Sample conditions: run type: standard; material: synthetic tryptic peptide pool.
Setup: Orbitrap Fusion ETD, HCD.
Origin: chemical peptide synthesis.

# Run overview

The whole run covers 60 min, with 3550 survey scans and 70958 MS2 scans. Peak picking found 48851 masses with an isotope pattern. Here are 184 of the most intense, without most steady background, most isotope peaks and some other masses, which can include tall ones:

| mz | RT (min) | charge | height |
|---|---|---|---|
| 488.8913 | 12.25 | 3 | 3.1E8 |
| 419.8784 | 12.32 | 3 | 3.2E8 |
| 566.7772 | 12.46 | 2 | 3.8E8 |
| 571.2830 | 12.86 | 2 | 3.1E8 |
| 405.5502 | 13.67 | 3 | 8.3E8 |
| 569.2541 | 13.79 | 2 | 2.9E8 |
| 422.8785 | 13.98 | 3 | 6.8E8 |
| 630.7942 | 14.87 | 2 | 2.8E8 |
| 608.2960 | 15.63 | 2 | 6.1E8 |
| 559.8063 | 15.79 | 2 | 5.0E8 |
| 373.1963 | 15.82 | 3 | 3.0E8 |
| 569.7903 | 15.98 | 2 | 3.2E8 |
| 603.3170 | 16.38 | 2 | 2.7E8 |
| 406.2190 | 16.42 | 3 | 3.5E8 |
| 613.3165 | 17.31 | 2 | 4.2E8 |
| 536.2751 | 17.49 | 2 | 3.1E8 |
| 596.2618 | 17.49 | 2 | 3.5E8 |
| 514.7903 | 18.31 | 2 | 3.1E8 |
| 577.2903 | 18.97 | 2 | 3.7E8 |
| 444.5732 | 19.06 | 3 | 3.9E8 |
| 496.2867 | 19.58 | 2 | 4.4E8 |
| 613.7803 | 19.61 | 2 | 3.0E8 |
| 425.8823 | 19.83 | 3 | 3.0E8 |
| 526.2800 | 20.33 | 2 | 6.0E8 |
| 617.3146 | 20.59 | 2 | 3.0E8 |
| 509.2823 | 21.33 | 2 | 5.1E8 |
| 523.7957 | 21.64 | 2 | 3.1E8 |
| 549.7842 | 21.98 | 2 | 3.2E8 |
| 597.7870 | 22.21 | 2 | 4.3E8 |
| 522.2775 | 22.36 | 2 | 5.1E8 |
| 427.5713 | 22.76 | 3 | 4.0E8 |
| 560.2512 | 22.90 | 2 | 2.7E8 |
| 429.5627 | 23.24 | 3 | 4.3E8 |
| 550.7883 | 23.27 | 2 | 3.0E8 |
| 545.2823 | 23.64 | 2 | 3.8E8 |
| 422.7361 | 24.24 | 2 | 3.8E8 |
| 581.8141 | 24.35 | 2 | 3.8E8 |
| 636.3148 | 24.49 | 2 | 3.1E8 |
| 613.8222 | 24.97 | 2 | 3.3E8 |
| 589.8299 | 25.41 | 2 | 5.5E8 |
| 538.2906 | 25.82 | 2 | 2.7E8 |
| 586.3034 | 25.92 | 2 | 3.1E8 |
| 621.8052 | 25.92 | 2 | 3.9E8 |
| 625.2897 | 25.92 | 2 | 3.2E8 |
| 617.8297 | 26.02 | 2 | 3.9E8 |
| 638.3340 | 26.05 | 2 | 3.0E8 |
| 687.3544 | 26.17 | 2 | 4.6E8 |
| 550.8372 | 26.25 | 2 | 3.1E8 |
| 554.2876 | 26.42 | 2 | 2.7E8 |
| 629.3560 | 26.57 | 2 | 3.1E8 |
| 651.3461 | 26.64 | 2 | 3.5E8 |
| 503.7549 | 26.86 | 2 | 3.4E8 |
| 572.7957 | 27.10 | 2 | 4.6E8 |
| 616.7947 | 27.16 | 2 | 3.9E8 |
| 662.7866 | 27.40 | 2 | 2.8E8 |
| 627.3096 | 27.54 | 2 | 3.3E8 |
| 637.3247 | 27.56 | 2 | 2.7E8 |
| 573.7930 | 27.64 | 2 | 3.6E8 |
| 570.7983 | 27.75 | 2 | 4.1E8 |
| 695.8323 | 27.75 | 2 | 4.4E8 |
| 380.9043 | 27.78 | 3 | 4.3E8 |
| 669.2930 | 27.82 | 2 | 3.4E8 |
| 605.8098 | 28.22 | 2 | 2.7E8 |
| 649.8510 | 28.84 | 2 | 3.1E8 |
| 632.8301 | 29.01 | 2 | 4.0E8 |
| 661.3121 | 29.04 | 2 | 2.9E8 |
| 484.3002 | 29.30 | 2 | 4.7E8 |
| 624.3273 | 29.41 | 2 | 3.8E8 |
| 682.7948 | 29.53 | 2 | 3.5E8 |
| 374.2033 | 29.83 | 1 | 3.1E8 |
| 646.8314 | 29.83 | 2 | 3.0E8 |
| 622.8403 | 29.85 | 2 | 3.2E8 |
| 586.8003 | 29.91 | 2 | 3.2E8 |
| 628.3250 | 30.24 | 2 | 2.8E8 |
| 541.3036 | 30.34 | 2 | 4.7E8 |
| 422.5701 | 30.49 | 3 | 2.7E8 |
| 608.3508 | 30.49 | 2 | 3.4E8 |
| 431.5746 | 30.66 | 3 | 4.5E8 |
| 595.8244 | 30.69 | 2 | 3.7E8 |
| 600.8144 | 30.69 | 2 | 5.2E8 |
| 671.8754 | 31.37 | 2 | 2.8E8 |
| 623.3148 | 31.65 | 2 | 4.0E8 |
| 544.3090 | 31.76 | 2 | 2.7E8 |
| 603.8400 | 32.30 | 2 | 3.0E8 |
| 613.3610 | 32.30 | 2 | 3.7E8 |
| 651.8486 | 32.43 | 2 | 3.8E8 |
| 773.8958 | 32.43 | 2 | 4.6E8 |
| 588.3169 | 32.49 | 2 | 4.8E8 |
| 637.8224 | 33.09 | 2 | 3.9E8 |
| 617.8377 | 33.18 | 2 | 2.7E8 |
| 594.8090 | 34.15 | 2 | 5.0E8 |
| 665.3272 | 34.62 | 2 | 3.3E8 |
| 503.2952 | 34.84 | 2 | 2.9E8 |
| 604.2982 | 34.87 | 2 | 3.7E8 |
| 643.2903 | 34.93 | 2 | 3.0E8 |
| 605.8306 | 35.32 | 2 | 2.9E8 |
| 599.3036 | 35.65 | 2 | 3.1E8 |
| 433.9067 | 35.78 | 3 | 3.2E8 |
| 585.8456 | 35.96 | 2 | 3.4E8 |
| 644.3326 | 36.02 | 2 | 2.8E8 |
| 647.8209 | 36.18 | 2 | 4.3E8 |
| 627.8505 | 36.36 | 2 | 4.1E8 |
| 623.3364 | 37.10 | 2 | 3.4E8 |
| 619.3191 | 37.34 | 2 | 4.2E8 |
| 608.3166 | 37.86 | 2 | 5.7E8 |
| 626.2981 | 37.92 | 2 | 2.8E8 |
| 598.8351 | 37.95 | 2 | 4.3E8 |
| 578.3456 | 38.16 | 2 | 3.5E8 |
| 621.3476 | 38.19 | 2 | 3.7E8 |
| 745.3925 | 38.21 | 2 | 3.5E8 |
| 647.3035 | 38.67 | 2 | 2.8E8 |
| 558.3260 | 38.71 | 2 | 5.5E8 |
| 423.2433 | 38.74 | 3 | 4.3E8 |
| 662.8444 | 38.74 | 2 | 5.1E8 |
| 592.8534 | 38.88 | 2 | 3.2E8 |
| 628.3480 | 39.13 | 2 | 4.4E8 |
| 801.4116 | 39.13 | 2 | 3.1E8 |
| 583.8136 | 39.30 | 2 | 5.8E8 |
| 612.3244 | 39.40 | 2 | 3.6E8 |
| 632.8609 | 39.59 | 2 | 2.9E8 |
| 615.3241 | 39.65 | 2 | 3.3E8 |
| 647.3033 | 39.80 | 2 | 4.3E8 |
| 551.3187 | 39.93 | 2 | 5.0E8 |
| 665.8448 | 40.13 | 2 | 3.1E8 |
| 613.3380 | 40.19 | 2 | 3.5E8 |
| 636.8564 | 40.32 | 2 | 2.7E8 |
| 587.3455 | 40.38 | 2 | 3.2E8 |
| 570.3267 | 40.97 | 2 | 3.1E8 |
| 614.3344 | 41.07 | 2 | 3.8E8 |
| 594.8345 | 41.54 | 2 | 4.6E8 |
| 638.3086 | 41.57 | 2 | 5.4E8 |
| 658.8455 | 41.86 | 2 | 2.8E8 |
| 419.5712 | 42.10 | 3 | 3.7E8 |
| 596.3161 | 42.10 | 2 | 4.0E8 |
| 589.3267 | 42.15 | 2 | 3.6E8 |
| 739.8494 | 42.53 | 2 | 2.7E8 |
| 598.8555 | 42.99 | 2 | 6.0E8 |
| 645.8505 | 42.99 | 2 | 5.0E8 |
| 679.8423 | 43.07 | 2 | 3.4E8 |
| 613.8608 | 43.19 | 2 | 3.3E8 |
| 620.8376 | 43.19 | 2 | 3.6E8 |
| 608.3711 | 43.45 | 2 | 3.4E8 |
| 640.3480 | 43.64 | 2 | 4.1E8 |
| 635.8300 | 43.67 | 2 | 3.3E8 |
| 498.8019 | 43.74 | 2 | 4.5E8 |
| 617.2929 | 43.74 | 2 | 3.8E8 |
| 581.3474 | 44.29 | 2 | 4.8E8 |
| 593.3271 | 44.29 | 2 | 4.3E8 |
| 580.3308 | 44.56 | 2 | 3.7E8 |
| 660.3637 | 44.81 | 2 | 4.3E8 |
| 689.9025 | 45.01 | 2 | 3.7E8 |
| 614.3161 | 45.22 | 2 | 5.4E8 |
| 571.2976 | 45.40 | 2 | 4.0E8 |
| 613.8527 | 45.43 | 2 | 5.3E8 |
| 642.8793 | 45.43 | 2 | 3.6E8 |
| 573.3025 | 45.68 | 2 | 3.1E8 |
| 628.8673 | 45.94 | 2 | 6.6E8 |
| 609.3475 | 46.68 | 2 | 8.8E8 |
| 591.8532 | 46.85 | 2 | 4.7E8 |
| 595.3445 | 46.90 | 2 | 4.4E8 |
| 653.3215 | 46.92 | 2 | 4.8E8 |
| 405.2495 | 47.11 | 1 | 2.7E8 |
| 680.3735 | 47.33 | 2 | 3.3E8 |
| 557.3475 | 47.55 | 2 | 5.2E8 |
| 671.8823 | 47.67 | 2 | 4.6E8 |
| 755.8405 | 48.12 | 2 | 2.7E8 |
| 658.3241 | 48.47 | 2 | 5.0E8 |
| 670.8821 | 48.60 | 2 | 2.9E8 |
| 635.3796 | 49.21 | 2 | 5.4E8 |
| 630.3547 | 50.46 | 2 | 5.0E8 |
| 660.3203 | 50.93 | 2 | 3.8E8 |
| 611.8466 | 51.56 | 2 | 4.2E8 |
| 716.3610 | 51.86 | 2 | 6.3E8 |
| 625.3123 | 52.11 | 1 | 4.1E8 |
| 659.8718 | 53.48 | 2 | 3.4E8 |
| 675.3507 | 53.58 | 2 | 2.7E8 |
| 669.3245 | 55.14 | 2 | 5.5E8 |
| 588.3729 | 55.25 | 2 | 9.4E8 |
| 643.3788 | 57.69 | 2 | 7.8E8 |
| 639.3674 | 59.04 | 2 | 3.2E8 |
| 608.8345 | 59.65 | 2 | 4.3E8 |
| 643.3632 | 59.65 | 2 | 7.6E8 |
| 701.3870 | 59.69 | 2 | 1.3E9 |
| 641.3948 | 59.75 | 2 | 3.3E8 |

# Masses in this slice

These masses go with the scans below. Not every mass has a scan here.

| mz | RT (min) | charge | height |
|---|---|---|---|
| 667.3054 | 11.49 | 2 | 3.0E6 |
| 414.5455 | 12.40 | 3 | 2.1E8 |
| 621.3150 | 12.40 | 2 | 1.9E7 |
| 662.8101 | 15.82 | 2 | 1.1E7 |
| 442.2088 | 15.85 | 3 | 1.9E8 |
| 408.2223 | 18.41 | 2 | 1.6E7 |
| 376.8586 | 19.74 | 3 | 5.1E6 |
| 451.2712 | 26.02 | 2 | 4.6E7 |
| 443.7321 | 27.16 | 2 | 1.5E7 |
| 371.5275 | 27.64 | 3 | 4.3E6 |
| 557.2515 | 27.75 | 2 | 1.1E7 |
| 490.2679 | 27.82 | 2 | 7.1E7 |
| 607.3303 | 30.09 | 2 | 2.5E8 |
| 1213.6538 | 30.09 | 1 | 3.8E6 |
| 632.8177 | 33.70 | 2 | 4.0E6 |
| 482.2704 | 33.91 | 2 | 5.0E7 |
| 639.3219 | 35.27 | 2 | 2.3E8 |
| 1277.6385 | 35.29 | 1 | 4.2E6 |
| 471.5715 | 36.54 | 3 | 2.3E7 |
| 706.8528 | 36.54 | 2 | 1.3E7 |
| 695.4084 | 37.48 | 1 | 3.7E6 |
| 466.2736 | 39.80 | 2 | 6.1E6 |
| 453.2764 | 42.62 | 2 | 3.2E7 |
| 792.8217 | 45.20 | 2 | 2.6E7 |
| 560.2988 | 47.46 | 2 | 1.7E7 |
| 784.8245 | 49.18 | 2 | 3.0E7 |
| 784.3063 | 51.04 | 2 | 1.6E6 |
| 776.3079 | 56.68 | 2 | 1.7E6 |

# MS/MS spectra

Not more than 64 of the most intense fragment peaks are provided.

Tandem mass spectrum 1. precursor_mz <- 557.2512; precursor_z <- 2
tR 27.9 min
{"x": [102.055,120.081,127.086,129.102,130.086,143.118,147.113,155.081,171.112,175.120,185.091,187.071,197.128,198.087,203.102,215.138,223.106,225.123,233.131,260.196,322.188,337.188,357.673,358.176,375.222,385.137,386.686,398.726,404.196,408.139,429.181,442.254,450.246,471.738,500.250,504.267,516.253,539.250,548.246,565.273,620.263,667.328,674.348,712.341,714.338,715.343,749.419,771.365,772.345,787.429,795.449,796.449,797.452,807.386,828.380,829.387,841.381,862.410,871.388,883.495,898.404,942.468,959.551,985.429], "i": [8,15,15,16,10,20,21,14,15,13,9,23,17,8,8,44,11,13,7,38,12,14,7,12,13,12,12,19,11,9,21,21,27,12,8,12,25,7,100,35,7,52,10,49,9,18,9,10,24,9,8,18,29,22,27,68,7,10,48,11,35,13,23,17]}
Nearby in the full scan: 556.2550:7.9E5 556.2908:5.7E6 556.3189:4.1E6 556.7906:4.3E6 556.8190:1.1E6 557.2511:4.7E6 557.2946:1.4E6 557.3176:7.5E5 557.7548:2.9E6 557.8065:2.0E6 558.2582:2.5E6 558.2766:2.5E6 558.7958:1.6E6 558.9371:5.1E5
Peaks accounted for: 175.120 (y1); 322.188 (y2); 450.246 (y3); 565.273 (y4); 712.341 (y5); 841.381 (y6); 898.404 (y7); 985.429 (y8); 198.087 (b2-H2O); 385.137 (b4-NH3); 548.246 (p-H2O++); 102.055 (imm(E)); 120.081 (imm(F))
Likeliest peptide: QSGEFDQFR
Match confidence: 99%

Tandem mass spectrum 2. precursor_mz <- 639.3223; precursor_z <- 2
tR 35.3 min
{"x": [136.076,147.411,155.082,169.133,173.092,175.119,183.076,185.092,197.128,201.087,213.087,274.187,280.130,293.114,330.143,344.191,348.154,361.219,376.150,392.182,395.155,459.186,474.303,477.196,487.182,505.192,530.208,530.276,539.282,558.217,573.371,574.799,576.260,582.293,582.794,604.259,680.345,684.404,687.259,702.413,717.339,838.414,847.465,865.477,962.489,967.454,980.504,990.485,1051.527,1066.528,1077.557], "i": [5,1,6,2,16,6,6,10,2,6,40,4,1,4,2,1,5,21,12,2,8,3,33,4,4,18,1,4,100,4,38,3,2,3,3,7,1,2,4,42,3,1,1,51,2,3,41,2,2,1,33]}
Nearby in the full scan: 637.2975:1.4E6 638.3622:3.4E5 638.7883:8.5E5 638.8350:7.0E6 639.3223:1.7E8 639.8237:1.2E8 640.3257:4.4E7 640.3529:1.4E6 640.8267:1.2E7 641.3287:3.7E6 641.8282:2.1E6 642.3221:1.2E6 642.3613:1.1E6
Peaks accounted for: 175.119 (y1); 274.187 (y2); 361.219 (y3); 474.303 (y4); 573.371 (y5); 702.413 (y6); 865.477 (y7); 980.504 (y8); 1077.557 (y9); 539.282 (y9++); 574.799 (y10++); 201.087 (b2); 344.191 (y3-NH3); 684.404 (y6-H2O); 847.465 (y7-H2O); 962.489 (y8-H2O); 530.276 (y9-H2O++); 183.076 (b2-H2O); 280.130 (b3-H2O); 395.155 (b4-H2O); 558.217 (b5-H2O); 687.259 (b6-H2O); 173.092 (a2); 185.092 (internal-PD-CO); 213.087 (internal-PD); 293.114 (internal-YE); 376.150 (internal-PDY); 392.182 (internal-YEV); 505.192 (internal-PDYE); 604.259 (internal-PDYEV); 717.339 (internal-PDYEVL); 136.076 (imm(Y))
Likeliest peptide: EAPDYEVLSVR
Match confidence: 99%
Looks chimeric with: IPVESAPMFSAK (2+), giving 680.345 (y6); 838.414 (y8); 967.454 (y9); 1066.528 (y10)

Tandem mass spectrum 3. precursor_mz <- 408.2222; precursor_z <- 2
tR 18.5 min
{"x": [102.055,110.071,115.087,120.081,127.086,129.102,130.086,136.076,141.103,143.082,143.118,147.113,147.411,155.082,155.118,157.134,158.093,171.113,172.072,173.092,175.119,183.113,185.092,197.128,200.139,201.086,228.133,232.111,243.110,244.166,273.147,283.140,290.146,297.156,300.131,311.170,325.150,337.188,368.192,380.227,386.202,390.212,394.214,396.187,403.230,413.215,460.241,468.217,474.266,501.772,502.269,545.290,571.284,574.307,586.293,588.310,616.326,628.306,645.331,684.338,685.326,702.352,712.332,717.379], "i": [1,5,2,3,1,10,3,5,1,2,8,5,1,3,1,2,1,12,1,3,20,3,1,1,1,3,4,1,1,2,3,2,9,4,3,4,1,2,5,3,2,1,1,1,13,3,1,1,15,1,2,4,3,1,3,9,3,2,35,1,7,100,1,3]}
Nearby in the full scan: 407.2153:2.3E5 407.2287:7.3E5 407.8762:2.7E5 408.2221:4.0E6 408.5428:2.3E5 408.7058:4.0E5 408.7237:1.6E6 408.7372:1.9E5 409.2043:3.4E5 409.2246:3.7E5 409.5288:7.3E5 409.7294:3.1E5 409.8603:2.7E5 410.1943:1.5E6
Peaks accounted for: 175.119 (y1); 290.146 (y2); 403.230 (y3); 474.266 (y4); 588.310 (y5); 645.331 (y6); 702.352 (y7); 171.113 (b2); 228.133 (b3); 413.215 (b5); 158.093 (y1-NH3); 386.202 (y3-NH3); 571.284 (y5-NH3); 628.306 (y6-NH3); 684.338 (y7-H2O); 685.326 (y7-NH3); 325.150 (b4-NH3); 396.187 (b5-NH3); 143.118 (a2); 200.139 (a3); 172.072 (internal-GN); 243.110 (internal-GNA); 300.131 (internal-GGNA)
Likeliest peptide: LGGNALDR
Match confidence: 99%

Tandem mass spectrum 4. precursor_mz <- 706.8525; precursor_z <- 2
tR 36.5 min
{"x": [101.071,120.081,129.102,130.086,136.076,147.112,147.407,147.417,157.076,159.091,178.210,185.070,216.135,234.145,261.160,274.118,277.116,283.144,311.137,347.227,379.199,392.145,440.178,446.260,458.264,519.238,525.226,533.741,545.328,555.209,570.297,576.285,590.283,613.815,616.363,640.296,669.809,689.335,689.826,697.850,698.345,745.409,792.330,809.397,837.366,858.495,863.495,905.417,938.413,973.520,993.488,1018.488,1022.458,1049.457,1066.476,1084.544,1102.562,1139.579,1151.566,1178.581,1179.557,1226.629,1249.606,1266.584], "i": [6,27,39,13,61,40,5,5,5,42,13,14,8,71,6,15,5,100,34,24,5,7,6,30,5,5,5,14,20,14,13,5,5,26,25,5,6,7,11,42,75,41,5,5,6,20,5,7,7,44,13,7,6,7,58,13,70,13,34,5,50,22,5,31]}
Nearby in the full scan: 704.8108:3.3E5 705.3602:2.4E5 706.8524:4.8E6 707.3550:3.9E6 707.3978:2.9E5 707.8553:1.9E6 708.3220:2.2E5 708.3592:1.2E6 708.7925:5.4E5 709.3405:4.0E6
Peaks accounted for: 147.112 (y1); 234.145 (y2); 347.227 (y3); 1139.579 (y9); 570.297 (y9++); 1226.629 (y10); 613.815 (y10++); 274.118 (b2); 837.366 (b6); 938.413 (b7); 1066.476 (b8); 533.741 (b8++); 1179.557 (b9); 590.283 (b9++); 1266.584 (b10); 129.102 (y1-H2O); 130.086 (y1-NH3); 216.135 (y2-H2O); 458.264 (y4-NH3); 1049.457 (b8-NH3); 525.226 (b8-NH3++); 1151.566 (a9); 697.850 (p-H2O++); 698.345 (p-NH3++); 277.116 (internal-FE); 101.071 (imm(Q)); 120.081 (imm(F)); 159.091 (imm(W))
Likeliest peptide: WSFERMTQLSK
Match confidence: 99%

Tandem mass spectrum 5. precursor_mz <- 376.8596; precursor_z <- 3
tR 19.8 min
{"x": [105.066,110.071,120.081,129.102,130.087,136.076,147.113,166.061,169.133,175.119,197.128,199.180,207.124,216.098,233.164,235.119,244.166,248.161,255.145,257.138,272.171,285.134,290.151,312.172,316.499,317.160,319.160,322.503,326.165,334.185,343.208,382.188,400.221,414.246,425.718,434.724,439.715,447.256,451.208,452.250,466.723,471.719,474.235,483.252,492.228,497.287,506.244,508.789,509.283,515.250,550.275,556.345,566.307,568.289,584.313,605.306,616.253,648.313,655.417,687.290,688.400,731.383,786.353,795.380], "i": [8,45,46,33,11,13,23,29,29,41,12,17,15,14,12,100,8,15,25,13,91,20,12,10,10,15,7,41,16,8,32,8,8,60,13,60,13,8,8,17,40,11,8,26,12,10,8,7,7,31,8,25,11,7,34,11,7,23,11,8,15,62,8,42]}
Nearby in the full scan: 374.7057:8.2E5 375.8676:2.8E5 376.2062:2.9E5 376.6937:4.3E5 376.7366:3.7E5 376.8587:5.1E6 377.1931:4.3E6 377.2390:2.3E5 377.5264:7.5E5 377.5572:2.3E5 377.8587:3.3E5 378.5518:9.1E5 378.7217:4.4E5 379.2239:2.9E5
Peaks accounted for: 175.119 (y1); 272.171 (y2); 343.208 (y3); 414.246 (y4); 648.313 (y6); 795.380 (y7); 466.723 (y8++); 515.250 (y9++); 197.128 (b2); 334.185 (b3); 568.289 (b5); 786.353 (b7); 255.145 (y2-NH3); 497.287 (y5-CH4SO); 584.313 (y6-CH4SO); 731.383 (y7-CH4SO); 434.724 (y8-CH4SO++); 483.252 (y9-CH4SO++); 506.244 (y9-H2O++); 550.275 (b5-H2O); 169.133 (a2); 382.188 (internal-PHF); 616.253 (internal-PHFSM[Oxidation]); 687.290 (internal-PHFSM[Oxidation]A); 110.071 (imm(H)); 120.081 (imm(F))
Likeliest peptide: VPHFSM[Oxidation]AAPR
Match confidence: 99%

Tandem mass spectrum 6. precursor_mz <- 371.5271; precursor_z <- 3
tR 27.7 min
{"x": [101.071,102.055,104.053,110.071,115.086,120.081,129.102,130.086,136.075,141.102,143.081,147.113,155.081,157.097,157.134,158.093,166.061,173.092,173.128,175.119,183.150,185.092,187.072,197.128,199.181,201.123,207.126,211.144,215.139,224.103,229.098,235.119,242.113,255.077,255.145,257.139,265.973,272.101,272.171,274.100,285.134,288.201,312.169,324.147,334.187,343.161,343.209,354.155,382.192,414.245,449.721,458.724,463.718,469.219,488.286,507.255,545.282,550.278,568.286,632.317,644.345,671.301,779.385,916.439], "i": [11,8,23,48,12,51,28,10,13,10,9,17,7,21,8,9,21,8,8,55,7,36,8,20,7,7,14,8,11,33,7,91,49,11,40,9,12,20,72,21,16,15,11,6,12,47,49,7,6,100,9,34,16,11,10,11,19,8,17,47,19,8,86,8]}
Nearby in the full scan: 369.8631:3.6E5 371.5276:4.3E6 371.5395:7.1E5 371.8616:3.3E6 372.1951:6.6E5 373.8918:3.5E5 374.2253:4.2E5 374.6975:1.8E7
Relative to scan 5, this peptide measures about 16.00 Da lighter. Shared peaks include that scan's b2, b3, b5, y1, y2, y3 and y4. Moved by the same mass, divided by the ion's charge: that scan's y6 to 632.317, y7 to 779.385, y8++ to 458.724, y9++ to 507.255.
Peaks accounted for: 175.119 (y1); 272.171 (y2); 343.209 (y3); 414.245 (y4); 545.282 (y5); 632.317 (y6); 779.385 (y7); 916.439 (y8); 458.724 (y8++); 507.255 (y9++); 197.128 (b2); 334.187 (b3); 568.286 (b5); 158.093 (y1-NH3); 255.145 (y2-NH3); 449.721 (y8-H2O++); 550.278 (b5-H2O); 115.086 (internal-AA-CO); 143.081 (internal-AA); 207.126 (internal-PH-CO); 235.119 (internal-PH); 257.139 (internal-HF-CO); 285.134 (internal-HF); 382.192 (internal-PHF); 469.219 (internal-PHFS); 671.301 (internal-PHFSMA); 104.053 (imm(M)); 110.071 (imm(H)); 120.081 (imm(F))
Likeliest peptide: VPHFSMAAPR
Match confidence: 99%

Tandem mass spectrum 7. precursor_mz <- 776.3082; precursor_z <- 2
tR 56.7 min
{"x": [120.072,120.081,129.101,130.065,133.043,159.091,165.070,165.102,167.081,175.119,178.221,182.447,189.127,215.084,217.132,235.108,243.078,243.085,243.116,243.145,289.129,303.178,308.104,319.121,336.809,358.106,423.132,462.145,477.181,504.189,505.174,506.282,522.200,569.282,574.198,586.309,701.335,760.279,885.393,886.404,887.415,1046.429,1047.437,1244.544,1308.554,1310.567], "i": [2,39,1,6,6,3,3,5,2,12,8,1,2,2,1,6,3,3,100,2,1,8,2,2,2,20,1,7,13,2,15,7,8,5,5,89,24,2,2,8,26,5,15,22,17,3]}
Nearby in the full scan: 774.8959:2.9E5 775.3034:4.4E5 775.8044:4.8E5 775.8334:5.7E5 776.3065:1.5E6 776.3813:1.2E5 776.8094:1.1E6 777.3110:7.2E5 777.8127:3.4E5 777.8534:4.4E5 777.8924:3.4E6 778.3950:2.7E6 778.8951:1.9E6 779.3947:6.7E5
Peaks accounted for: 175.119 (y1); 303.178 (y2); 586.309 (y4); 701.335 (y5); 887.415 (y6); 1047.437 (y7); 243.078 (b2); 358.106 (b3); 505.174 (b4); 569.282 (y4-NH3); 215.084 (a2); 477.181 (a4); 308.104 (internal-FC[Carbamidomethyl]); 423.132 (internal-DFC[Carbamidomethyl]); 462.145 (internal-C[Carbamidomethyl]WD); 120.081 (imm(F)); 133.043 (imm(C(cam))); 159.091 (imm(W))
Likeliest peptide: [Gln->pyro-Glu]-QMDFC[Carbamidomethyl]WDPWQR
Match confidence: 99%

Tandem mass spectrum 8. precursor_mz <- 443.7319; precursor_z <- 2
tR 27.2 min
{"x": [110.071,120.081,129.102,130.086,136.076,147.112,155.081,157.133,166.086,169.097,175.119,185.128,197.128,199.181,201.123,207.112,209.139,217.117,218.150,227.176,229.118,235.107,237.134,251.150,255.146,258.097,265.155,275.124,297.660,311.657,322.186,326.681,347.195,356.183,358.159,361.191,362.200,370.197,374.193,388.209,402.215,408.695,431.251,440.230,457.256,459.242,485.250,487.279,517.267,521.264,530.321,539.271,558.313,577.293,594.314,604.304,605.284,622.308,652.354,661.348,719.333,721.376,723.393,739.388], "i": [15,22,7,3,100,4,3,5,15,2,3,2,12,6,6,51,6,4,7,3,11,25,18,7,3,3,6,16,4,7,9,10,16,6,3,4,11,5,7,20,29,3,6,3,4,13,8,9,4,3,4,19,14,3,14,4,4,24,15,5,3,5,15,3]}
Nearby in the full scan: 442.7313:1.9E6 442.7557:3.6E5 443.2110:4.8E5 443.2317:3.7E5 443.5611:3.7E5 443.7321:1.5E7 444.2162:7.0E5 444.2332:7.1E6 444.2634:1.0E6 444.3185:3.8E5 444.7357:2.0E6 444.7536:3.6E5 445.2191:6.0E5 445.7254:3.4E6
Peaks accounted for: 166.086 (y1); 265.155 (y2); 402.215 (y3); 539.271 (y4); 652.354 (y5); 326.681 (y5++); 723.393 (y6); 362.200 (y6++); 235.107 (b2); 485.250 (b4); 622.308 (b5); 311.657 (b5++); 721.376 (b6); 361.191 (b6++); 521.264 (y4-H2O); 604.304 (b5-H2O); 207.112 (a2); 457.256 (a4); 594.314 (a5); 157.133 (internal-AL-CO); 185.128 (internal-AL); 209.139 (internal-HV-CO); 237.134 (internal-HV); 251.150 (internal-LH); 275.124 (internal-HH); 322.186 (internal-ALH); 374.193 (internal-HHV); 388.209 (internal-LHH); 459.242 (internal-ALHH); 487.279 (internal-LHHV); 110.071 (imm(H)); 120.081 (imm(F)); 136.076 (imm(Y))
Likeliest peptide: YALHHVF
Match confidence: 99%

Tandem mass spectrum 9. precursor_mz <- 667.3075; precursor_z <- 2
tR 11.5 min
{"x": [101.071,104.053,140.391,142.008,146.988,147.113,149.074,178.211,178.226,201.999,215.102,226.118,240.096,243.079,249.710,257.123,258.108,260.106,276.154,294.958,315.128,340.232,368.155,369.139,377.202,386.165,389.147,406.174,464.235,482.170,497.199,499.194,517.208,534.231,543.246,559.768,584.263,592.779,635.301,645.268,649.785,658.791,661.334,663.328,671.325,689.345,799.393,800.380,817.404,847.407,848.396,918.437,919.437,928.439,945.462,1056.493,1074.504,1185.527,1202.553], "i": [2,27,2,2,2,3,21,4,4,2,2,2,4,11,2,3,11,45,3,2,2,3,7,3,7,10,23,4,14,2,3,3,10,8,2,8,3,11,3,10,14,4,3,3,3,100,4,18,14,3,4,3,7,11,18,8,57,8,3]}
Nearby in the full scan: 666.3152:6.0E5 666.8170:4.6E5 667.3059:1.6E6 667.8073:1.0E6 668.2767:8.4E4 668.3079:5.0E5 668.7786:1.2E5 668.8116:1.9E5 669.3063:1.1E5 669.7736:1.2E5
Peaks accounted for: 147.113 (y1); 276.154 (y2); 377.202 (y3); 464.235 (y4); 689.345 (y6); 817.404 (y7); 945.462 (y8); 1074.504 (y9); 1202.553 (y10); 260.106 (b2); 389.147 (b3); 517.208 (b4); 645.268 (b5); 671.325 (y6-H2O); 799.393 (y7-H2O); 800.380 (y7-NH3); 928.439 (y8-NH3); 1056.493 (y9-H2O); 1185.527 (y10-NH3); 592.779 (y10-H2O++); 243.079 (b2-NH3); 499.194 (b4-H2O); 658.791 (p-NH3++); 226.118 (internal-QP); 240.096 (internal-QE-H2O); 257.123 (internal-QQ); 258.108 (internal-QE); 368.155 (internal-QEQ-H2O); 386.165 (internal-QEQ); 543.246 (internal-PQSTE); 101.071 (imm(Q)); 104.053 (imm(M))
Likeliest peptide: MQEQQPQSTEK
Match confidence: 99%

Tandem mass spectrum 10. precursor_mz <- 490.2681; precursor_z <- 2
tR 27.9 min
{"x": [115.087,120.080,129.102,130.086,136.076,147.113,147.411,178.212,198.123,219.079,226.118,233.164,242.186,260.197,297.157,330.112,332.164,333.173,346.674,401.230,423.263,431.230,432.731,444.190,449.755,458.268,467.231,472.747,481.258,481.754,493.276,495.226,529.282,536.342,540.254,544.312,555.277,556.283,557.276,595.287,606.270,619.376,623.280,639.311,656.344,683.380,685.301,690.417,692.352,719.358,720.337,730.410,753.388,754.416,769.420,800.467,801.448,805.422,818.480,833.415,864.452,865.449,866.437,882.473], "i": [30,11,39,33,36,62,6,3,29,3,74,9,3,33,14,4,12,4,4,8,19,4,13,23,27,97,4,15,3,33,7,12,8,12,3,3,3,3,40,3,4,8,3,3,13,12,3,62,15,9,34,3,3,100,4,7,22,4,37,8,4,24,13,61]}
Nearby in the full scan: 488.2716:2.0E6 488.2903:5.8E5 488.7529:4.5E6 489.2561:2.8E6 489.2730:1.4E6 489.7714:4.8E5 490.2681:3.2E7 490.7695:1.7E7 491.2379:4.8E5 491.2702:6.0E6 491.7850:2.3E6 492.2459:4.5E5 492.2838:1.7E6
Peaks accounted for: 147.113 (y1); 260.197 (y2); 423.263 (y3); 536.342 (y4); 683.380 (y5); 754.416 (y6); 882.473 (y7); 226.118 (b2); 297.157 (b3); 444.190 (b4); 557.276 (b5); 720.337 (b6); 833.415 (b7); 129.102 (y1-H2O); 130.086 (y1-NH3); 242.186 (y2-H2O); 619.376 (y5-CH4SO); 690.417 (y6-CH4SO); 818.480 (y7-CH4SO); 865.449 (y7-NH3); 493.276 (b5-CH4SO); 540.254 (b5-NH3); 656.344 (b6-CH4SO); 769.420 (b7-CH4SO); 198.123 (a2); 529.282 (a5); 692.352 (a6); 805.422 (a7); 458.268 (p-CH4SO++); 481.258 (p-H2O++); 481.754 (p-NH3++); 219.079 (internal-AM[Oxidation]); 332.164 (internal-AM[Oxidation]L); 495.226 (internal-AM[Oxidation]LY); 136.076 (imm(Y)); 333.173 (internal-AM[Oxidation]L iso1)
Likeliest peptide: PQAM[Oxidation]LYLK
Match confidence: 99%

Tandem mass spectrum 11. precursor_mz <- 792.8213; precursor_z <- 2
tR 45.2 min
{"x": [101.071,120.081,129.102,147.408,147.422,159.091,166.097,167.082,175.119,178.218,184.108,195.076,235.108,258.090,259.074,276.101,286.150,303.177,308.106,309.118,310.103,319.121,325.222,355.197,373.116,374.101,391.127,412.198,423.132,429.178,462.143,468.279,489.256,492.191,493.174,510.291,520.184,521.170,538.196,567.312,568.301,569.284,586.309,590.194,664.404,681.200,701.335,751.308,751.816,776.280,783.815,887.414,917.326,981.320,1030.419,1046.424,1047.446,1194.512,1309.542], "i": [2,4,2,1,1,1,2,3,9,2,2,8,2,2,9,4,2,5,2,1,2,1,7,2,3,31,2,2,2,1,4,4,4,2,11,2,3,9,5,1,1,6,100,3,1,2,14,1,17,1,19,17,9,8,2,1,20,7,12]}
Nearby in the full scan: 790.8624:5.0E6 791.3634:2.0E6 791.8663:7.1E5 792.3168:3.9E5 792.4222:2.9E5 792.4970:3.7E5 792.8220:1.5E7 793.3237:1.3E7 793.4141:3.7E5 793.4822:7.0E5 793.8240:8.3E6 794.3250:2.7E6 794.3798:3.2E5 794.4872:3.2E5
Relative to scan 7, this peptide measures about 33.03 Da heavier. Shared peaks include that scan's y1, y2, y4, y5, y6 and y7. Shifted by that mass: that scan's b2 to 276.101, b3 to 391.127, b4 to 538.196.
Peaks accounted for: 175.119 (y1); 303.177 (y2); 489.256 (y3); 586.309 (y4); 701.335 (y5); 887.414 (y6); 1047.446 (y7); 1194.512 (y8); 1309.542 (y9); 276.101 (b2); 391.127 (b3); 538.196 (b4); 286.150 (y2-NH3); 568.301 (y4-H2O); 569.284 (y4-NH3); 1030.419 (y7-NH3); 258.090 (b2-H2O); 259.074 (b2-NH3); 373.116 (b3-H2O); 374.101 (b3-NH3); 520.184 (b4-H2O); 521.170 (b4-NH3); 681.200 (b5-NH3); 981.320 (b7-H2O); 101.071 (a1); 783.815 (p-H2O++); 308.106 (internal-FC[Carbamidomethyl]); 412.198 (internal-PWQ); 423.132 (internal-DFC[Carbamidomethyl]); 462.143 (internal-C[Carbamidomethyl]WD); 120.081 (imm(F)); 159.091 (imm(W))
Likeliest peptide: QM[Oxidation]DFC[Carbamidomethyl]WDPWQR
Match confidence: 99%

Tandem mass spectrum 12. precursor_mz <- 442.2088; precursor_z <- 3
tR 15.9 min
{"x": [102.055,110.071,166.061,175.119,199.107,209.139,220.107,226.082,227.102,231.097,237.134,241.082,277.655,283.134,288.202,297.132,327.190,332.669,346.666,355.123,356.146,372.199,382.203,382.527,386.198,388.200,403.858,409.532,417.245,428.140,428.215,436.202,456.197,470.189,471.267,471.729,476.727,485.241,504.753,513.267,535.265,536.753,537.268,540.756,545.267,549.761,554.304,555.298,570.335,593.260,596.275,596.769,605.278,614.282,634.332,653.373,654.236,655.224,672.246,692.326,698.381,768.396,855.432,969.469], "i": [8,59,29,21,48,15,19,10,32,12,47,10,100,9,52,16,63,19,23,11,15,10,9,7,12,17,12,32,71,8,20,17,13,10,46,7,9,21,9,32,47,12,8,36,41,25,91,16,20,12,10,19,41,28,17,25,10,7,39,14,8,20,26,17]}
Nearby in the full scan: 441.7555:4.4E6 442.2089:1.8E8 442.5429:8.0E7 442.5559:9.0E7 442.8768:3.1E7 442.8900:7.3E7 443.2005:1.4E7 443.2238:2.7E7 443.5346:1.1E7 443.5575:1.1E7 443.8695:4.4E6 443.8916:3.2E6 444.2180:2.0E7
Peaks accounted for: 175.119 (y1); 288.202 (y2); 417.245 (y3); 554.304 (y4); 277.655 (y4++); 653.373 (y5); 327.190 (y5++); 768.396 (y6); 855.432 (y7); 428.215 (y7++); 969.469 (y8); 485.241 (y8++); 549.761 (y9++); 614.282 (y10++); 227.102 (b2); 356.146 (b3); 470.189 (b4); 672.246 (b6); 476.727 (y8-NH3++); 540.756 (y9-H2O++); 605.278 (y10-H2O++); 654.236 (b6-H2O); 655.224 (b6-NH3); 199.107 (a2); 436.202 (p-H2O+++); 209.139 (internal-VH-CO); 237.134 (internal-VH); 102.055 (imm(E)); 110.071 (imm(H)); 555.298 (y4 iso1)
Likeliest peptide: PEENSDVHELR
Match confidence: 99%

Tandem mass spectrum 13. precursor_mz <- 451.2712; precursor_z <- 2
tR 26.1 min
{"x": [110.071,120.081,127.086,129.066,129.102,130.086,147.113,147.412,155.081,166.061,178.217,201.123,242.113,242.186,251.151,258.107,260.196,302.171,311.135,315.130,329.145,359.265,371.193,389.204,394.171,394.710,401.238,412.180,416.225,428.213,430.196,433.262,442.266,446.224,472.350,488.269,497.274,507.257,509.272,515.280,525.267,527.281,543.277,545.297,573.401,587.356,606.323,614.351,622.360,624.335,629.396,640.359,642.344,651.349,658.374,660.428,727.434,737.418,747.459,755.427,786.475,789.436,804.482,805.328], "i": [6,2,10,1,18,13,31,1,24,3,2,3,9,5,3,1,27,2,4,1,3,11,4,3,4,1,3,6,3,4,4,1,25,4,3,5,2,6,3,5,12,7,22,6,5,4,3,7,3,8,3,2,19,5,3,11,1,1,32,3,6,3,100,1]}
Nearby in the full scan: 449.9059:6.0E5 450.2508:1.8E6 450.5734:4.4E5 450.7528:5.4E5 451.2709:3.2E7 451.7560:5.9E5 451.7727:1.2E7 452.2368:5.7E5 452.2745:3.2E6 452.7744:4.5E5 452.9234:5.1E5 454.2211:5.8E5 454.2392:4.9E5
Peaks accounted for: 147.113 (y1); 260.196 (y2); 359.265 (y3); 472.350 (y4); 573.401 (y5); 660.428 (y6); 747.459 (y7); 804.482 (y8); 155.081 (b2); 242.113 (b3); 329.145 (b4); 430.196 (b5); 543.277 (b6); 642.344 (b7); 755.427 (b8); 129.102 (y1-H2O); 130.086 (y1-NH3); 242.186 (y2-H2O); 786.475 (y8-H2O); 311.135 (b4-H2O); 412.180 (b5-H2O); 525.267 (b6-H2O); 624.335 (b7-H2O); 737.418 (b8-H2O); 127.086 (a2); 515.280 (a6); 614.351 (a7); 727.434 (a8); 442.266 (p-H2O++); 302.171 (internal-STL); 389.204 (internal-SSTL); 401.238 (internal-STLV)
Likeliest peptide: PGSSTLVLK
Match confidence: 99%

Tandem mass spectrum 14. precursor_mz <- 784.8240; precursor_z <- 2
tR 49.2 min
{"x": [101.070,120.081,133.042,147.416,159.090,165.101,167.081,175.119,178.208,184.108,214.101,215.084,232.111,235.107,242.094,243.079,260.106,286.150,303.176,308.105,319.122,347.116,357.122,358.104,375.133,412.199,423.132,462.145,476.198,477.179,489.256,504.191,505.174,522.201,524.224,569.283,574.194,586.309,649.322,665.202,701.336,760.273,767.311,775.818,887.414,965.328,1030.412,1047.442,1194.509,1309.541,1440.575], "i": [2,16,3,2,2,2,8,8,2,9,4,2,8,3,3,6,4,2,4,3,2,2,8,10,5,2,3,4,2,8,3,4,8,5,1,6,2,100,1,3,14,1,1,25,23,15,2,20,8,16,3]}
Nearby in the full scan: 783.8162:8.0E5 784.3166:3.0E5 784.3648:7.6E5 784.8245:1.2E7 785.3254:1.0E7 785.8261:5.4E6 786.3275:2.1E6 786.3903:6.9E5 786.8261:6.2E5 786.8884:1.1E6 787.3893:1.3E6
Relative to scan 11, the neutral mass is about 15.99 Da lighter. Recurring here: that scan's y2, y3, y4, y5, y6, y7, y8 and y9. Shifted by that mass: that scan's b2 to 260.106, b3 to 375.133, b4 to 522.201.
Peaks accounted for: 175.119 (y1); 303.176 (y2); 489.256 (y3); 586.309 (y4); 701.336 (y5); 887.414 (y6); 1047.442 (y7); 524.224 (y7++); 1194.509 (y8); 1309.541 (y9); 1440.575 (y10); 260.106 (b2); 375.133 (b3); 522.201 (b4); 286.150 (y2-NH3); 569.283 (y4-NH3); 1030.412 (y7-NH3); 242.094 (b2-H2O); 243.079 (b2-NH3); 357.122 (b3-H2O); 358.104 (b3-NH3); 504.191 (b4-H2O); 505.174 (b4-NH3); 665.202 (b5-NH3); 965.328 (b7-H2O); 101.070 (a1); 232.111 (a2); 775.818 (p-H2O++); 308.105 (internal-FC[Carbamidomethyl]); 319.122 (internal-C[Carbamidomethyl]W-CO); 347.116 (internal-C[Carbamidomethyl]W); 412.199 (internal-PWQ); 423.132 (internal-DFC[Carbamidomethyl]); 462.145 (internal-C[Carbamidomethyl]WD); 120.081 (imm(F)); 133.042 (imm(C(cam))); 159.090 (imm(W))
Likeliest peptide: QMDFC[Carbamidomethyl]WDPWQR
Match confidence: 99%

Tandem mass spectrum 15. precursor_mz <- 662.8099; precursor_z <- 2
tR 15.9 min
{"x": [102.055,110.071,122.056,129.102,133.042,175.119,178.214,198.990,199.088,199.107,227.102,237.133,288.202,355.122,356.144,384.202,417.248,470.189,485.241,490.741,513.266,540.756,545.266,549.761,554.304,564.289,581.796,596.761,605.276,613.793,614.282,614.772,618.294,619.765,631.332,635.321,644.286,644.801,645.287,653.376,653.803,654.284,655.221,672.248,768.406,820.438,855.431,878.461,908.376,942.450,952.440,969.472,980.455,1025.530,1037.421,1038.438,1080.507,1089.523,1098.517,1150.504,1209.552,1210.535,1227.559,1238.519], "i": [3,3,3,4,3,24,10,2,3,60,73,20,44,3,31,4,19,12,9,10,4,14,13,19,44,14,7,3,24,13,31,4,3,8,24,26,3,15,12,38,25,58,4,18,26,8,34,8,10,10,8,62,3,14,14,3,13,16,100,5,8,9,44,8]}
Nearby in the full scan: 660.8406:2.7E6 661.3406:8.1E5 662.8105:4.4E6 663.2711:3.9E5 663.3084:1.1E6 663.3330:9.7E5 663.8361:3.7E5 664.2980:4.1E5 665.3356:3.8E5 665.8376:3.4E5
Same neutral mass as scan 12, in a different charge state and at about the same time. The peaks in common include scan 12's y4, y5, y6, y7, y8, y8++, y9++ and y10++.
Peaks accounted for: 175.119 (y1); 288.202 (y2); 417.248 (y3); 554.304 (y4); 653.376 (y5); 768.406 (y6); 855.431 (y7); 969.472 (y8); 485.241 (y8++); 1098.517 (y9); 549.761 (y9++); 1227.559 (y10); 614.282 (y10++); 227.102 (b2); 356.144 (b3); 470.189 (b4); 672.248 (b6); 908.376 (b8); 1037.421 (b9); 1150.504 (b10); 952.440 (y8-NH3); 1080.507 (y9-H2O); 540.756 (y9-H2O++); 1209.552 (y10-H2O); 1210.535 (y10-NH3); 605.276 (y10-H2O++); 655.221 (b6-NH3); 199.107 (a2); 653.803 (p-H2O++); 237.133 (internal-VH); 102.055 (imm(E)); 110.071 (imm(H)); 1038.438 (b9 iso1)
Likeliest peptide: PEENSDVHELR
Match confidence: 99%

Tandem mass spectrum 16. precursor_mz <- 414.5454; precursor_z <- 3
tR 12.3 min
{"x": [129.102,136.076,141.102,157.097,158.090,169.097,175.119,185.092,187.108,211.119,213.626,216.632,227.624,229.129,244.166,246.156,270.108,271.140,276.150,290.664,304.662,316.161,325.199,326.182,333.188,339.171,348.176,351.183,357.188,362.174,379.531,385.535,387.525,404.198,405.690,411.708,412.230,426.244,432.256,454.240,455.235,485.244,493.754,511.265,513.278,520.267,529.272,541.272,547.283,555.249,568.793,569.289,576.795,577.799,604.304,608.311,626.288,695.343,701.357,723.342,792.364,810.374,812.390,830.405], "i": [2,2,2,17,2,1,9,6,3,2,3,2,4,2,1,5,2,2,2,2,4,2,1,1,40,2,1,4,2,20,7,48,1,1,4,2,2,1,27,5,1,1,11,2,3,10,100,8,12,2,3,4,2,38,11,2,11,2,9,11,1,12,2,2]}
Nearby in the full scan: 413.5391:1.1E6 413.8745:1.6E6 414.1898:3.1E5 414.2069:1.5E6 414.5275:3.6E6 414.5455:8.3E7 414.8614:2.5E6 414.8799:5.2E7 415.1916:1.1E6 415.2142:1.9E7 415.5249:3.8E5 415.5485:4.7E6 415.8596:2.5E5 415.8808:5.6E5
Peaks accounted for: 175.119 (y1); 246.156 (y2); 333.188 (y3); 432.256 (y4); 216.632 (y4++); 547.283 (y5); 604.304 (y6); 701.357 (y7); 351.183 (y7++); 830.405 (y8); 493.754 (y9++); 529.272 (y10++); 577.799 (y11++); 385.535 (y11+++); 185.092 (b2); 412.230 (b4); 541.272 (b5); 271.140 (b5++); 695.343 (b7); 348.176 (b7++); 810.374 (b8); 405.690 (b8++); 158.090 (y1-NH3); 229.129 (y2-NH3); 316.161 (y3-NH3); 812.390 (y8-H2O); 485.244 (y9-NH3++); 520.267 (y10-H2O++); 568.793 (y11-H2O++); 569.289 (y11-NH3++); 339.171 (b7-H2O++); 792.364 (b8-H2O); 157.097 (a2); 513.278 (a5); 141.102 (internal-PA-CO); 169.097 (internal-PA); 187.108 (internal-VS); 270.108 (internal-PGD); 325.199 (internal-PAR); 357.188 (internal-ARE); 454.240 (internal-PARE); 608.311 (internal-PAREPG)
Likeliest peptide: SPAREPGDVSAR
Match confidence: 99%

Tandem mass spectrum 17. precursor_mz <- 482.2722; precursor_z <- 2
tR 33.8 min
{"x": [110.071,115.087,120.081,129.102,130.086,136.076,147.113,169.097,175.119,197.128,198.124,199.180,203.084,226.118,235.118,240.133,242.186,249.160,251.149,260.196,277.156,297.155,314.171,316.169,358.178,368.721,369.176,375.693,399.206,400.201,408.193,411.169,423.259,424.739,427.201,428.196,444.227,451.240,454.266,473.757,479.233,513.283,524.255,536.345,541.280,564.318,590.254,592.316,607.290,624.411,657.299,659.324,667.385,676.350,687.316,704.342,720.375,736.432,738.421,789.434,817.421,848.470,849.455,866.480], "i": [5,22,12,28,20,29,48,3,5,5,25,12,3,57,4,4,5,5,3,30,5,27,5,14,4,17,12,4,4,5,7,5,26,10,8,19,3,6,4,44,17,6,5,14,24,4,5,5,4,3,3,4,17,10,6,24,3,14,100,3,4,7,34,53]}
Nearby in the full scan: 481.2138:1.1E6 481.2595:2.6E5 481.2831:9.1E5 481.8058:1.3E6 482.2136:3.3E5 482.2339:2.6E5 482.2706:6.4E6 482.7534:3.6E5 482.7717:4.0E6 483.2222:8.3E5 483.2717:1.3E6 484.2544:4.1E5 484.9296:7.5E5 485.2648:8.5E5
Relative to scan 10, this peptide measures about 15.99 Da lighter. Recurring here: scan 10's b2, b3, y1, y2, y3 and y4. Moved by the same mass: that scan's b4 to 428.196, b5 to 541.280, b6 to 704.342, b7 to 817.421, y5 to 667.385.
Peaks accounted for: 147.113 (y1); 260.196 (y2); 423.259 (y3); 536.345 (y4); 667.385 (y5); 738.421 (y6); 866.480 (y7); 226.118 (b2); 297.155 (b3); 428.196 (b4); 541.280 (b5); 704.342 (b6); 817.421 (b7); 129.102 (y1-H2O); 130.086 (y1-NH3); 242.186 (y2-H2O); 849.455 (y7-NH3); 411.169 (b4-NH3); 524.255 (b5-NH3); 687.316 (b6-NH3); 198.124 (a2); 400.201 (a4); 513.283 (a5); 676.350 (a6); 789.434 (a7); 473.757 (p-NH3++); 203.084 (internal-AM); 249.160 (internal-LY-CO); 277.156 (internal-LY); 316.169 (internal-AML); 408.193 (internal-MLY); 444.227 (internal-QAML); 479.233 (internal-AMLY); 136.076 (imm(Y))
Likeliest peptide: PQAMLYLK
Match confidence: 99%

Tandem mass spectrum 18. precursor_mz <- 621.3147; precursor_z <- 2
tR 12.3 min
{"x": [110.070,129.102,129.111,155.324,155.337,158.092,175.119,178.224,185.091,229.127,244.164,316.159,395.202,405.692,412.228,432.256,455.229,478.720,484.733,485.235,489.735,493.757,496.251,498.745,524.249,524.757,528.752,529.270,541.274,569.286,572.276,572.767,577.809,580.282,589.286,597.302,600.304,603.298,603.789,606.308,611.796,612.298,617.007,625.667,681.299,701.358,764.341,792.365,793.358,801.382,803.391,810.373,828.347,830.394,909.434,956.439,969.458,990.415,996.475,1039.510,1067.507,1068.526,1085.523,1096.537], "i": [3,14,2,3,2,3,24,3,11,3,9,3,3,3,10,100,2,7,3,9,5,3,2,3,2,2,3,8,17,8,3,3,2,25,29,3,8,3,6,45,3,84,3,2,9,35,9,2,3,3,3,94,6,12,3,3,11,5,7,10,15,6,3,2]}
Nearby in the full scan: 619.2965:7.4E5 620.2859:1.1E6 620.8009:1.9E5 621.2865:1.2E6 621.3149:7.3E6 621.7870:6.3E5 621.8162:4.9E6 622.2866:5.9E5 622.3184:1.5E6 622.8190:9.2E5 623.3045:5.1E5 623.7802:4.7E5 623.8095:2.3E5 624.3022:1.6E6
Same neutral mass as scan 16, in a different charge state and at about the same time. Recurring here: that scan's b8++, y1, y4, y7, y8, y9++, y10++ and y11++.
Peaks accounted for: 175.119 (y1); 432.256 (y4); 701.358 (y7); 830.394 (y8); 493.757 (y9++); 529.270 (y10++); 577.809 (y11++); 185.091 (b2); 412.228 (b4); 541.274 (b5); 810.373 (b8); 405.692 (b8++); 909.434 (b9); 455.229 (b9++); 996.475 (b10); 498.745 (b10++); 1067.507 (b11); 158.092 (y1-NH3); 229.127 (y2-NH3); 316.159 (y3-NH3); 969.458 (y9-NH3); 485.235 (y9-NH3++); 1039.510 (y10-H2O); 569.286 (y11-NH3++); 395.202 (b4-NH3); 524.249 (b5-NH3); 792.365 (b8-H2O); 793.358 (b8-NH3); 489.735 (b10-H2O++); 612.298 (p-H2O++); 129.111 (imm(R)); 1068.526 (b11 iso1)
Likeliest peptide: SPAREPGDVSAR
Match confidence: 99%

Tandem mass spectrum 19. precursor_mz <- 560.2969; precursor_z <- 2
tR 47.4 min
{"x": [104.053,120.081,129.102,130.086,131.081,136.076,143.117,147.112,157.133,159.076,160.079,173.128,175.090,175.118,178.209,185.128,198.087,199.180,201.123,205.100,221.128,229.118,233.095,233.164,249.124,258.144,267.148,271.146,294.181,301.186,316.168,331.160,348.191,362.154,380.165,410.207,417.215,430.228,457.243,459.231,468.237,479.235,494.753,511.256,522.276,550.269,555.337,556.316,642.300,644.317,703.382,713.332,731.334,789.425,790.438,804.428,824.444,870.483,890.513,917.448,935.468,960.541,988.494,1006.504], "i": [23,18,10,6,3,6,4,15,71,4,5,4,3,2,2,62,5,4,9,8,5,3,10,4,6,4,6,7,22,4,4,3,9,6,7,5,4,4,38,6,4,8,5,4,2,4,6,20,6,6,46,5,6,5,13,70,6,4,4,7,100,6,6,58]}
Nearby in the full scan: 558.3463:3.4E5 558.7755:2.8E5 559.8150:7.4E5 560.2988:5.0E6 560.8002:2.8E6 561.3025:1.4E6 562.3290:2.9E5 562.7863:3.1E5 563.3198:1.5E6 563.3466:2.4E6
Peaks accounted for: 147.112 (y1); 294.181 (y2); 457.243 (y3); 556.316 (y4); 703.382 (y5); 804.428 (y6); 935.468 (y7); 468.237 (y7++); 1006.504 (y8); 185.128 (b2); 316.168 (b3); 417.215 (b4); 129.102 (y1-H2O); 130.086 (y1-NH3); 459.231 (y7-H2O++); 988.494 (y8-H2O); 494.753 (y8-H2O++); 157.133 (a2); 205.100 (internal-MT-CO); 221.128 (internal-TF-CO); 233.095 (internal-MT); 249.124 (internal-TF); 348.191 (internal-TFV); 362.154 (internal-MTF-H2O); 380.165 (internal-MTF); 410.207 (internal-FVY); 479.235 (internal-MTFV); 511.256 (internal-TFVY); 104.053 (imm(M)); 120.081 (imm(F)); 136.076 (imm(Y))
Likeliest peptide: LAMTFVYFK
Match confidence: 99%

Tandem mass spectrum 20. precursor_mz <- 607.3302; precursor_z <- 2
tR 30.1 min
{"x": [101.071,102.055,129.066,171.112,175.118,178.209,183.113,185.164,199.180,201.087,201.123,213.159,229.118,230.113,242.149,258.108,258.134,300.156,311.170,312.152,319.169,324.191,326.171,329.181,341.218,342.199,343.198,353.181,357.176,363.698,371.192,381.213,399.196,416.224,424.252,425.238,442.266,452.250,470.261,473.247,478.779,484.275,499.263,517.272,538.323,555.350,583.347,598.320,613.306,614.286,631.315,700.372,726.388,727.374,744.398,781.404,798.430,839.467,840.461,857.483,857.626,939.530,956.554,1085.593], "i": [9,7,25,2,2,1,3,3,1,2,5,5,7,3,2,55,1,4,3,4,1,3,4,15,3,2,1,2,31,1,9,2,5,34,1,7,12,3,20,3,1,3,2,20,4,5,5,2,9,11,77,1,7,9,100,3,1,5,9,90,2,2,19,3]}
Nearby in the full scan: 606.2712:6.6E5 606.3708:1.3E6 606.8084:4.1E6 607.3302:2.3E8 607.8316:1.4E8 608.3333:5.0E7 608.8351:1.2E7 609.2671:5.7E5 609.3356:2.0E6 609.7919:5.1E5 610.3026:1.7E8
Peaks accounted for: 175.118 (y1); 319.169 (y3); 416.224 (y4); 517.272 (y5); 631.315 (y6); 744.398 (y7); 857.483 (y8); 956.554 (y9); 478.779 (y9++); 1085.593 (y10); 129.066 (b2); 258.108 (b3); 357.176 (b4); 470.261 (b5); 583.347 (b6); 798.430 (b8); 399.196 (y4-NH3); 499.263 (y5-H2O); 613.306 (y6-H2O); 614.286 (y6-NH3); 726.388 (y7-H2O); 727.374 (y7-NH3); 363.698 (y7-H2O++); 839.467 (y8-H2O); 840.461 (y8-NH3); 939.530 (y9-NH3); 452.250 (b5-H2O); 781.404 (b8-NH3); 101.071 (a2); 230.113 (a3); 329.181 (a4); 442.266 (a5); 555.350 (a6); 598.320 (p-H2O++); 185.164 (internal-VL-CO); 201.087 (internal-AE); 201.123 (internal-EV-CO); 213.159 (internal-VL); 229.118 (internal-EV); 300.156 (internal-AEV); 324.191 (internal-EVL-H2O); 341.218 (internal-LLN); 342.199 (internal-EVL); 102.055 (imm(E)); 343.198 (internal-EVL iso1)
Likeliest peptide: GAEVLLNTPGSR
Match confidence: 99%

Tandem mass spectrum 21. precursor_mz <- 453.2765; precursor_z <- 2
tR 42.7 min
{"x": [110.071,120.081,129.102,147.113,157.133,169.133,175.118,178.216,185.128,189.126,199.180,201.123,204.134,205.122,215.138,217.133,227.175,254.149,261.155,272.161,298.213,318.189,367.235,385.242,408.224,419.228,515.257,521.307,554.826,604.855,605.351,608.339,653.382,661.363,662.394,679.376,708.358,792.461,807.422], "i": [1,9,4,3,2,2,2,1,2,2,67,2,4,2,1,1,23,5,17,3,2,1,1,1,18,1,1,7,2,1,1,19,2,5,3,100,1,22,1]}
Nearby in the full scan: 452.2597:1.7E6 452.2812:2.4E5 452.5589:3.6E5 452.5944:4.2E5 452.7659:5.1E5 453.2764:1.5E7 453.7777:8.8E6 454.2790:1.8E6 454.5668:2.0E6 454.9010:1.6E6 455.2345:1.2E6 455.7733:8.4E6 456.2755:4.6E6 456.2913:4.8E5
Peaks accounted for: 147.113 (y1); 204.134 (y2); 261.155 (y3); 408.224 (y4); 521.307 (y5); 608.339 (y6); 679.376 (y7); 792.461 (y8); 227.175 (b2); 298.213 (b3); 385.242 (b4); 129.102 (y1-H2O); 661.363 (y7-H2O); 367.235 (b4-H2O); 199.180 (a2); 157.133 (internal-LA-CO); 185.128 (internal-LA); 201.123 (internal-SL); 254.149 (internal-LAS-H2O); 272.161 (internal-LAS); 419.228 (internal-ASLF); 120.081 (imm(F))
Likeliest peptide: LLASLFGGK
Match confidence: 99%

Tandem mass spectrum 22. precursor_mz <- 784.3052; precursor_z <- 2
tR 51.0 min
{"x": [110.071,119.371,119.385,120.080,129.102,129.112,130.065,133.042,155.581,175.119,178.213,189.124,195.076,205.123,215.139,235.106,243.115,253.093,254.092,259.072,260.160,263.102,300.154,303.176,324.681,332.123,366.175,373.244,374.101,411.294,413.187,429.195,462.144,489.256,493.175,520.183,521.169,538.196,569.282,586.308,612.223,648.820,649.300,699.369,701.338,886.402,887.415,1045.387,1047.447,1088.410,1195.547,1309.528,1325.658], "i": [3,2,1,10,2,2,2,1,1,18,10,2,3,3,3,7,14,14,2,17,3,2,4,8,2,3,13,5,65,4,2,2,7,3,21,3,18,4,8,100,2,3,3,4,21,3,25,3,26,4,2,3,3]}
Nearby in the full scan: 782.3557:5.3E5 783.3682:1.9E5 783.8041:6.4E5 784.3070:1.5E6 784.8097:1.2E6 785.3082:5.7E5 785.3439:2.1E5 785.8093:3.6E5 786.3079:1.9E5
Against scan 7, the neutral mass is about 15.99 Da heavier. Recurring here: scan 7's y1, y2, y4, y5, y6 and y7. Moved by the same mass: that scan's b2 to 259.072, b3 to 374.101, b4 to 521.169.
Peaks accounted for: 175.119 (y1); 303.176 (y2); 489.256 (y3); 586.308 (y4); 701.338 (y5); 887.415 (y6); 1047.447 (y7); 1309.528 (y9); 259.072 (b2); 374.101 (b3); 521.169 (b4); 569.282 (y4-NH3); 195.076 (b2-CH4SO); 493.175 (a4); 235.106 (internal-DF-CO); 263.102 (internal-DF); 462.144 (internal-C[Carbamidomethyl]WD); 120.080 (imm(F)); 129.112 (imm(R)); 133.042 (imm(C(cam)))
Likeliest peptide: [Gln->pyro-Glu]-QM[Oxidation]DFC[Carbamidomethyl]WDPWQR
Match confidence: 99%

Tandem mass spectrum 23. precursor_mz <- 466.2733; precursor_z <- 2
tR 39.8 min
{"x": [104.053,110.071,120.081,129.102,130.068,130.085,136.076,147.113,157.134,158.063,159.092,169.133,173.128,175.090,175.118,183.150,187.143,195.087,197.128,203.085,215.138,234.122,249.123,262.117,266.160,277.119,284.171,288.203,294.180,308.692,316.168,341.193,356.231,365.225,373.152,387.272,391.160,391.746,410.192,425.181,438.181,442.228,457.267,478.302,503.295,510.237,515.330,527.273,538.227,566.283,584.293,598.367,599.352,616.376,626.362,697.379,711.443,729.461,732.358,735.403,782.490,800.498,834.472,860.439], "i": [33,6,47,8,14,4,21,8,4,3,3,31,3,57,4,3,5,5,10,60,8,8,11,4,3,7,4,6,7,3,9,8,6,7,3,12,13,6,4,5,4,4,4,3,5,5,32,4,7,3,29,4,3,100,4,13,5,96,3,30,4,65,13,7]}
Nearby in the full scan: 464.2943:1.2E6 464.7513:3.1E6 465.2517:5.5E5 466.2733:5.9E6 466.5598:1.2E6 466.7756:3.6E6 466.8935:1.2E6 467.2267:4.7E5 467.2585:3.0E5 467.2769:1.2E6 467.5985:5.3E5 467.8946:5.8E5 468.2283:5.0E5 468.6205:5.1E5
Peaks accounted for: 288.203 (y2); 387.272 (y3); 515.330 (y4); 616.376 (y5); 308.692 (y5++); 729.461 (y6); 800.498 (y7); 203.085 (b2); 316.168 (b3); 598.367 (y5-H2O); 599.352 (y5-NH3); 711.443 (y6-H2O); 356.231 (y6-H2O++); 782.490 (y7-H2O); 391.746 (y7-H2O++); 175.090 (a2); 457.267 (p-H2O++); 187.143 (internal-LT-CO); 197.128 (internal-LT-H2O); 215.138 (internal-LT); 104.053 (imm(M))
Likeliest peptide: MALTQVRL
Match confidence: 99%

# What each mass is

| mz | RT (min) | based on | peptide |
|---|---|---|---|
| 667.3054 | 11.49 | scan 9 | MQEQQPQSTEK |
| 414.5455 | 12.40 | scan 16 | SPAREPGDVSAR |
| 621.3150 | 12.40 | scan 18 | SPAREPGDVSAR |
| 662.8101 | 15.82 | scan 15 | PEENSDVHELR |
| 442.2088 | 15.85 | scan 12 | PEENSDVHELR |
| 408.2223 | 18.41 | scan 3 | LGGNALDR |
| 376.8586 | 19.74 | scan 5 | VPHFSM[Oxidation]AAPR |
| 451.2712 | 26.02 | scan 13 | PGSSTLVLK |
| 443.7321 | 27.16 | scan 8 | YALHHVF |
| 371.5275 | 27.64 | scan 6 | VPHFSMAAPR |
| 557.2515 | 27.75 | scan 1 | QSGEFDQFR |
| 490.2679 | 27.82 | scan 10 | PQAM[Oxidation]LYLK |
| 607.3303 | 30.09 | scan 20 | GAEVLLNTPGSR |
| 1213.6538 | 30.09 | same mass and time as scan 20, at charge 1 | GAEVLLNTPGSR |
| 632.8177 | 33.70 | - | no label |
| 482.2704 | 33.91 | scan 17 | PQAMLYLK |
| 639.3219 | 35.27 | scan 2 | EAPDYEVLSVR |
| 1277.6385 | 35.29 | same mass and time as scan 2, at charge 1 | EAPDYEVLSVR |
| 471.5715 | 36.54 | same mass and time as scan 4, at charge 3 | WSFERMTQLSK |
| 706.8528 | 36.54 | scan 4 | WSFERMTQLSK |
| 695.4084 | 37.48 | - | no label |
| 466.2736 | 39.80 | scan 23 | MALTQVRL |
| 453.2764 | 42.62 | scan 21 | LLASLFGGK |
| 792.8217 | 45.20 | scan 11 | QM[Oxidation]DFC[Carbamidomethyl]WDPWQR |
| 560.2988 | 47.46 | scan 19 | LAMTFVYFK |
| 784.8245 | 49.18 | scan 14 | QMDFC[Carbamidomethyl]WDPWQR |
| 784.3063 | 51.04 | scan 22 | [Gln->pyro-Glu]-QM[Oxidation]DFC[Carbamidomethyl]WDPWQR |
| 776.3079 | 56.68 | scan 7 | [Gln->pyro-Glu]-QMDFC[Carbamidomethyl]WDPWQR |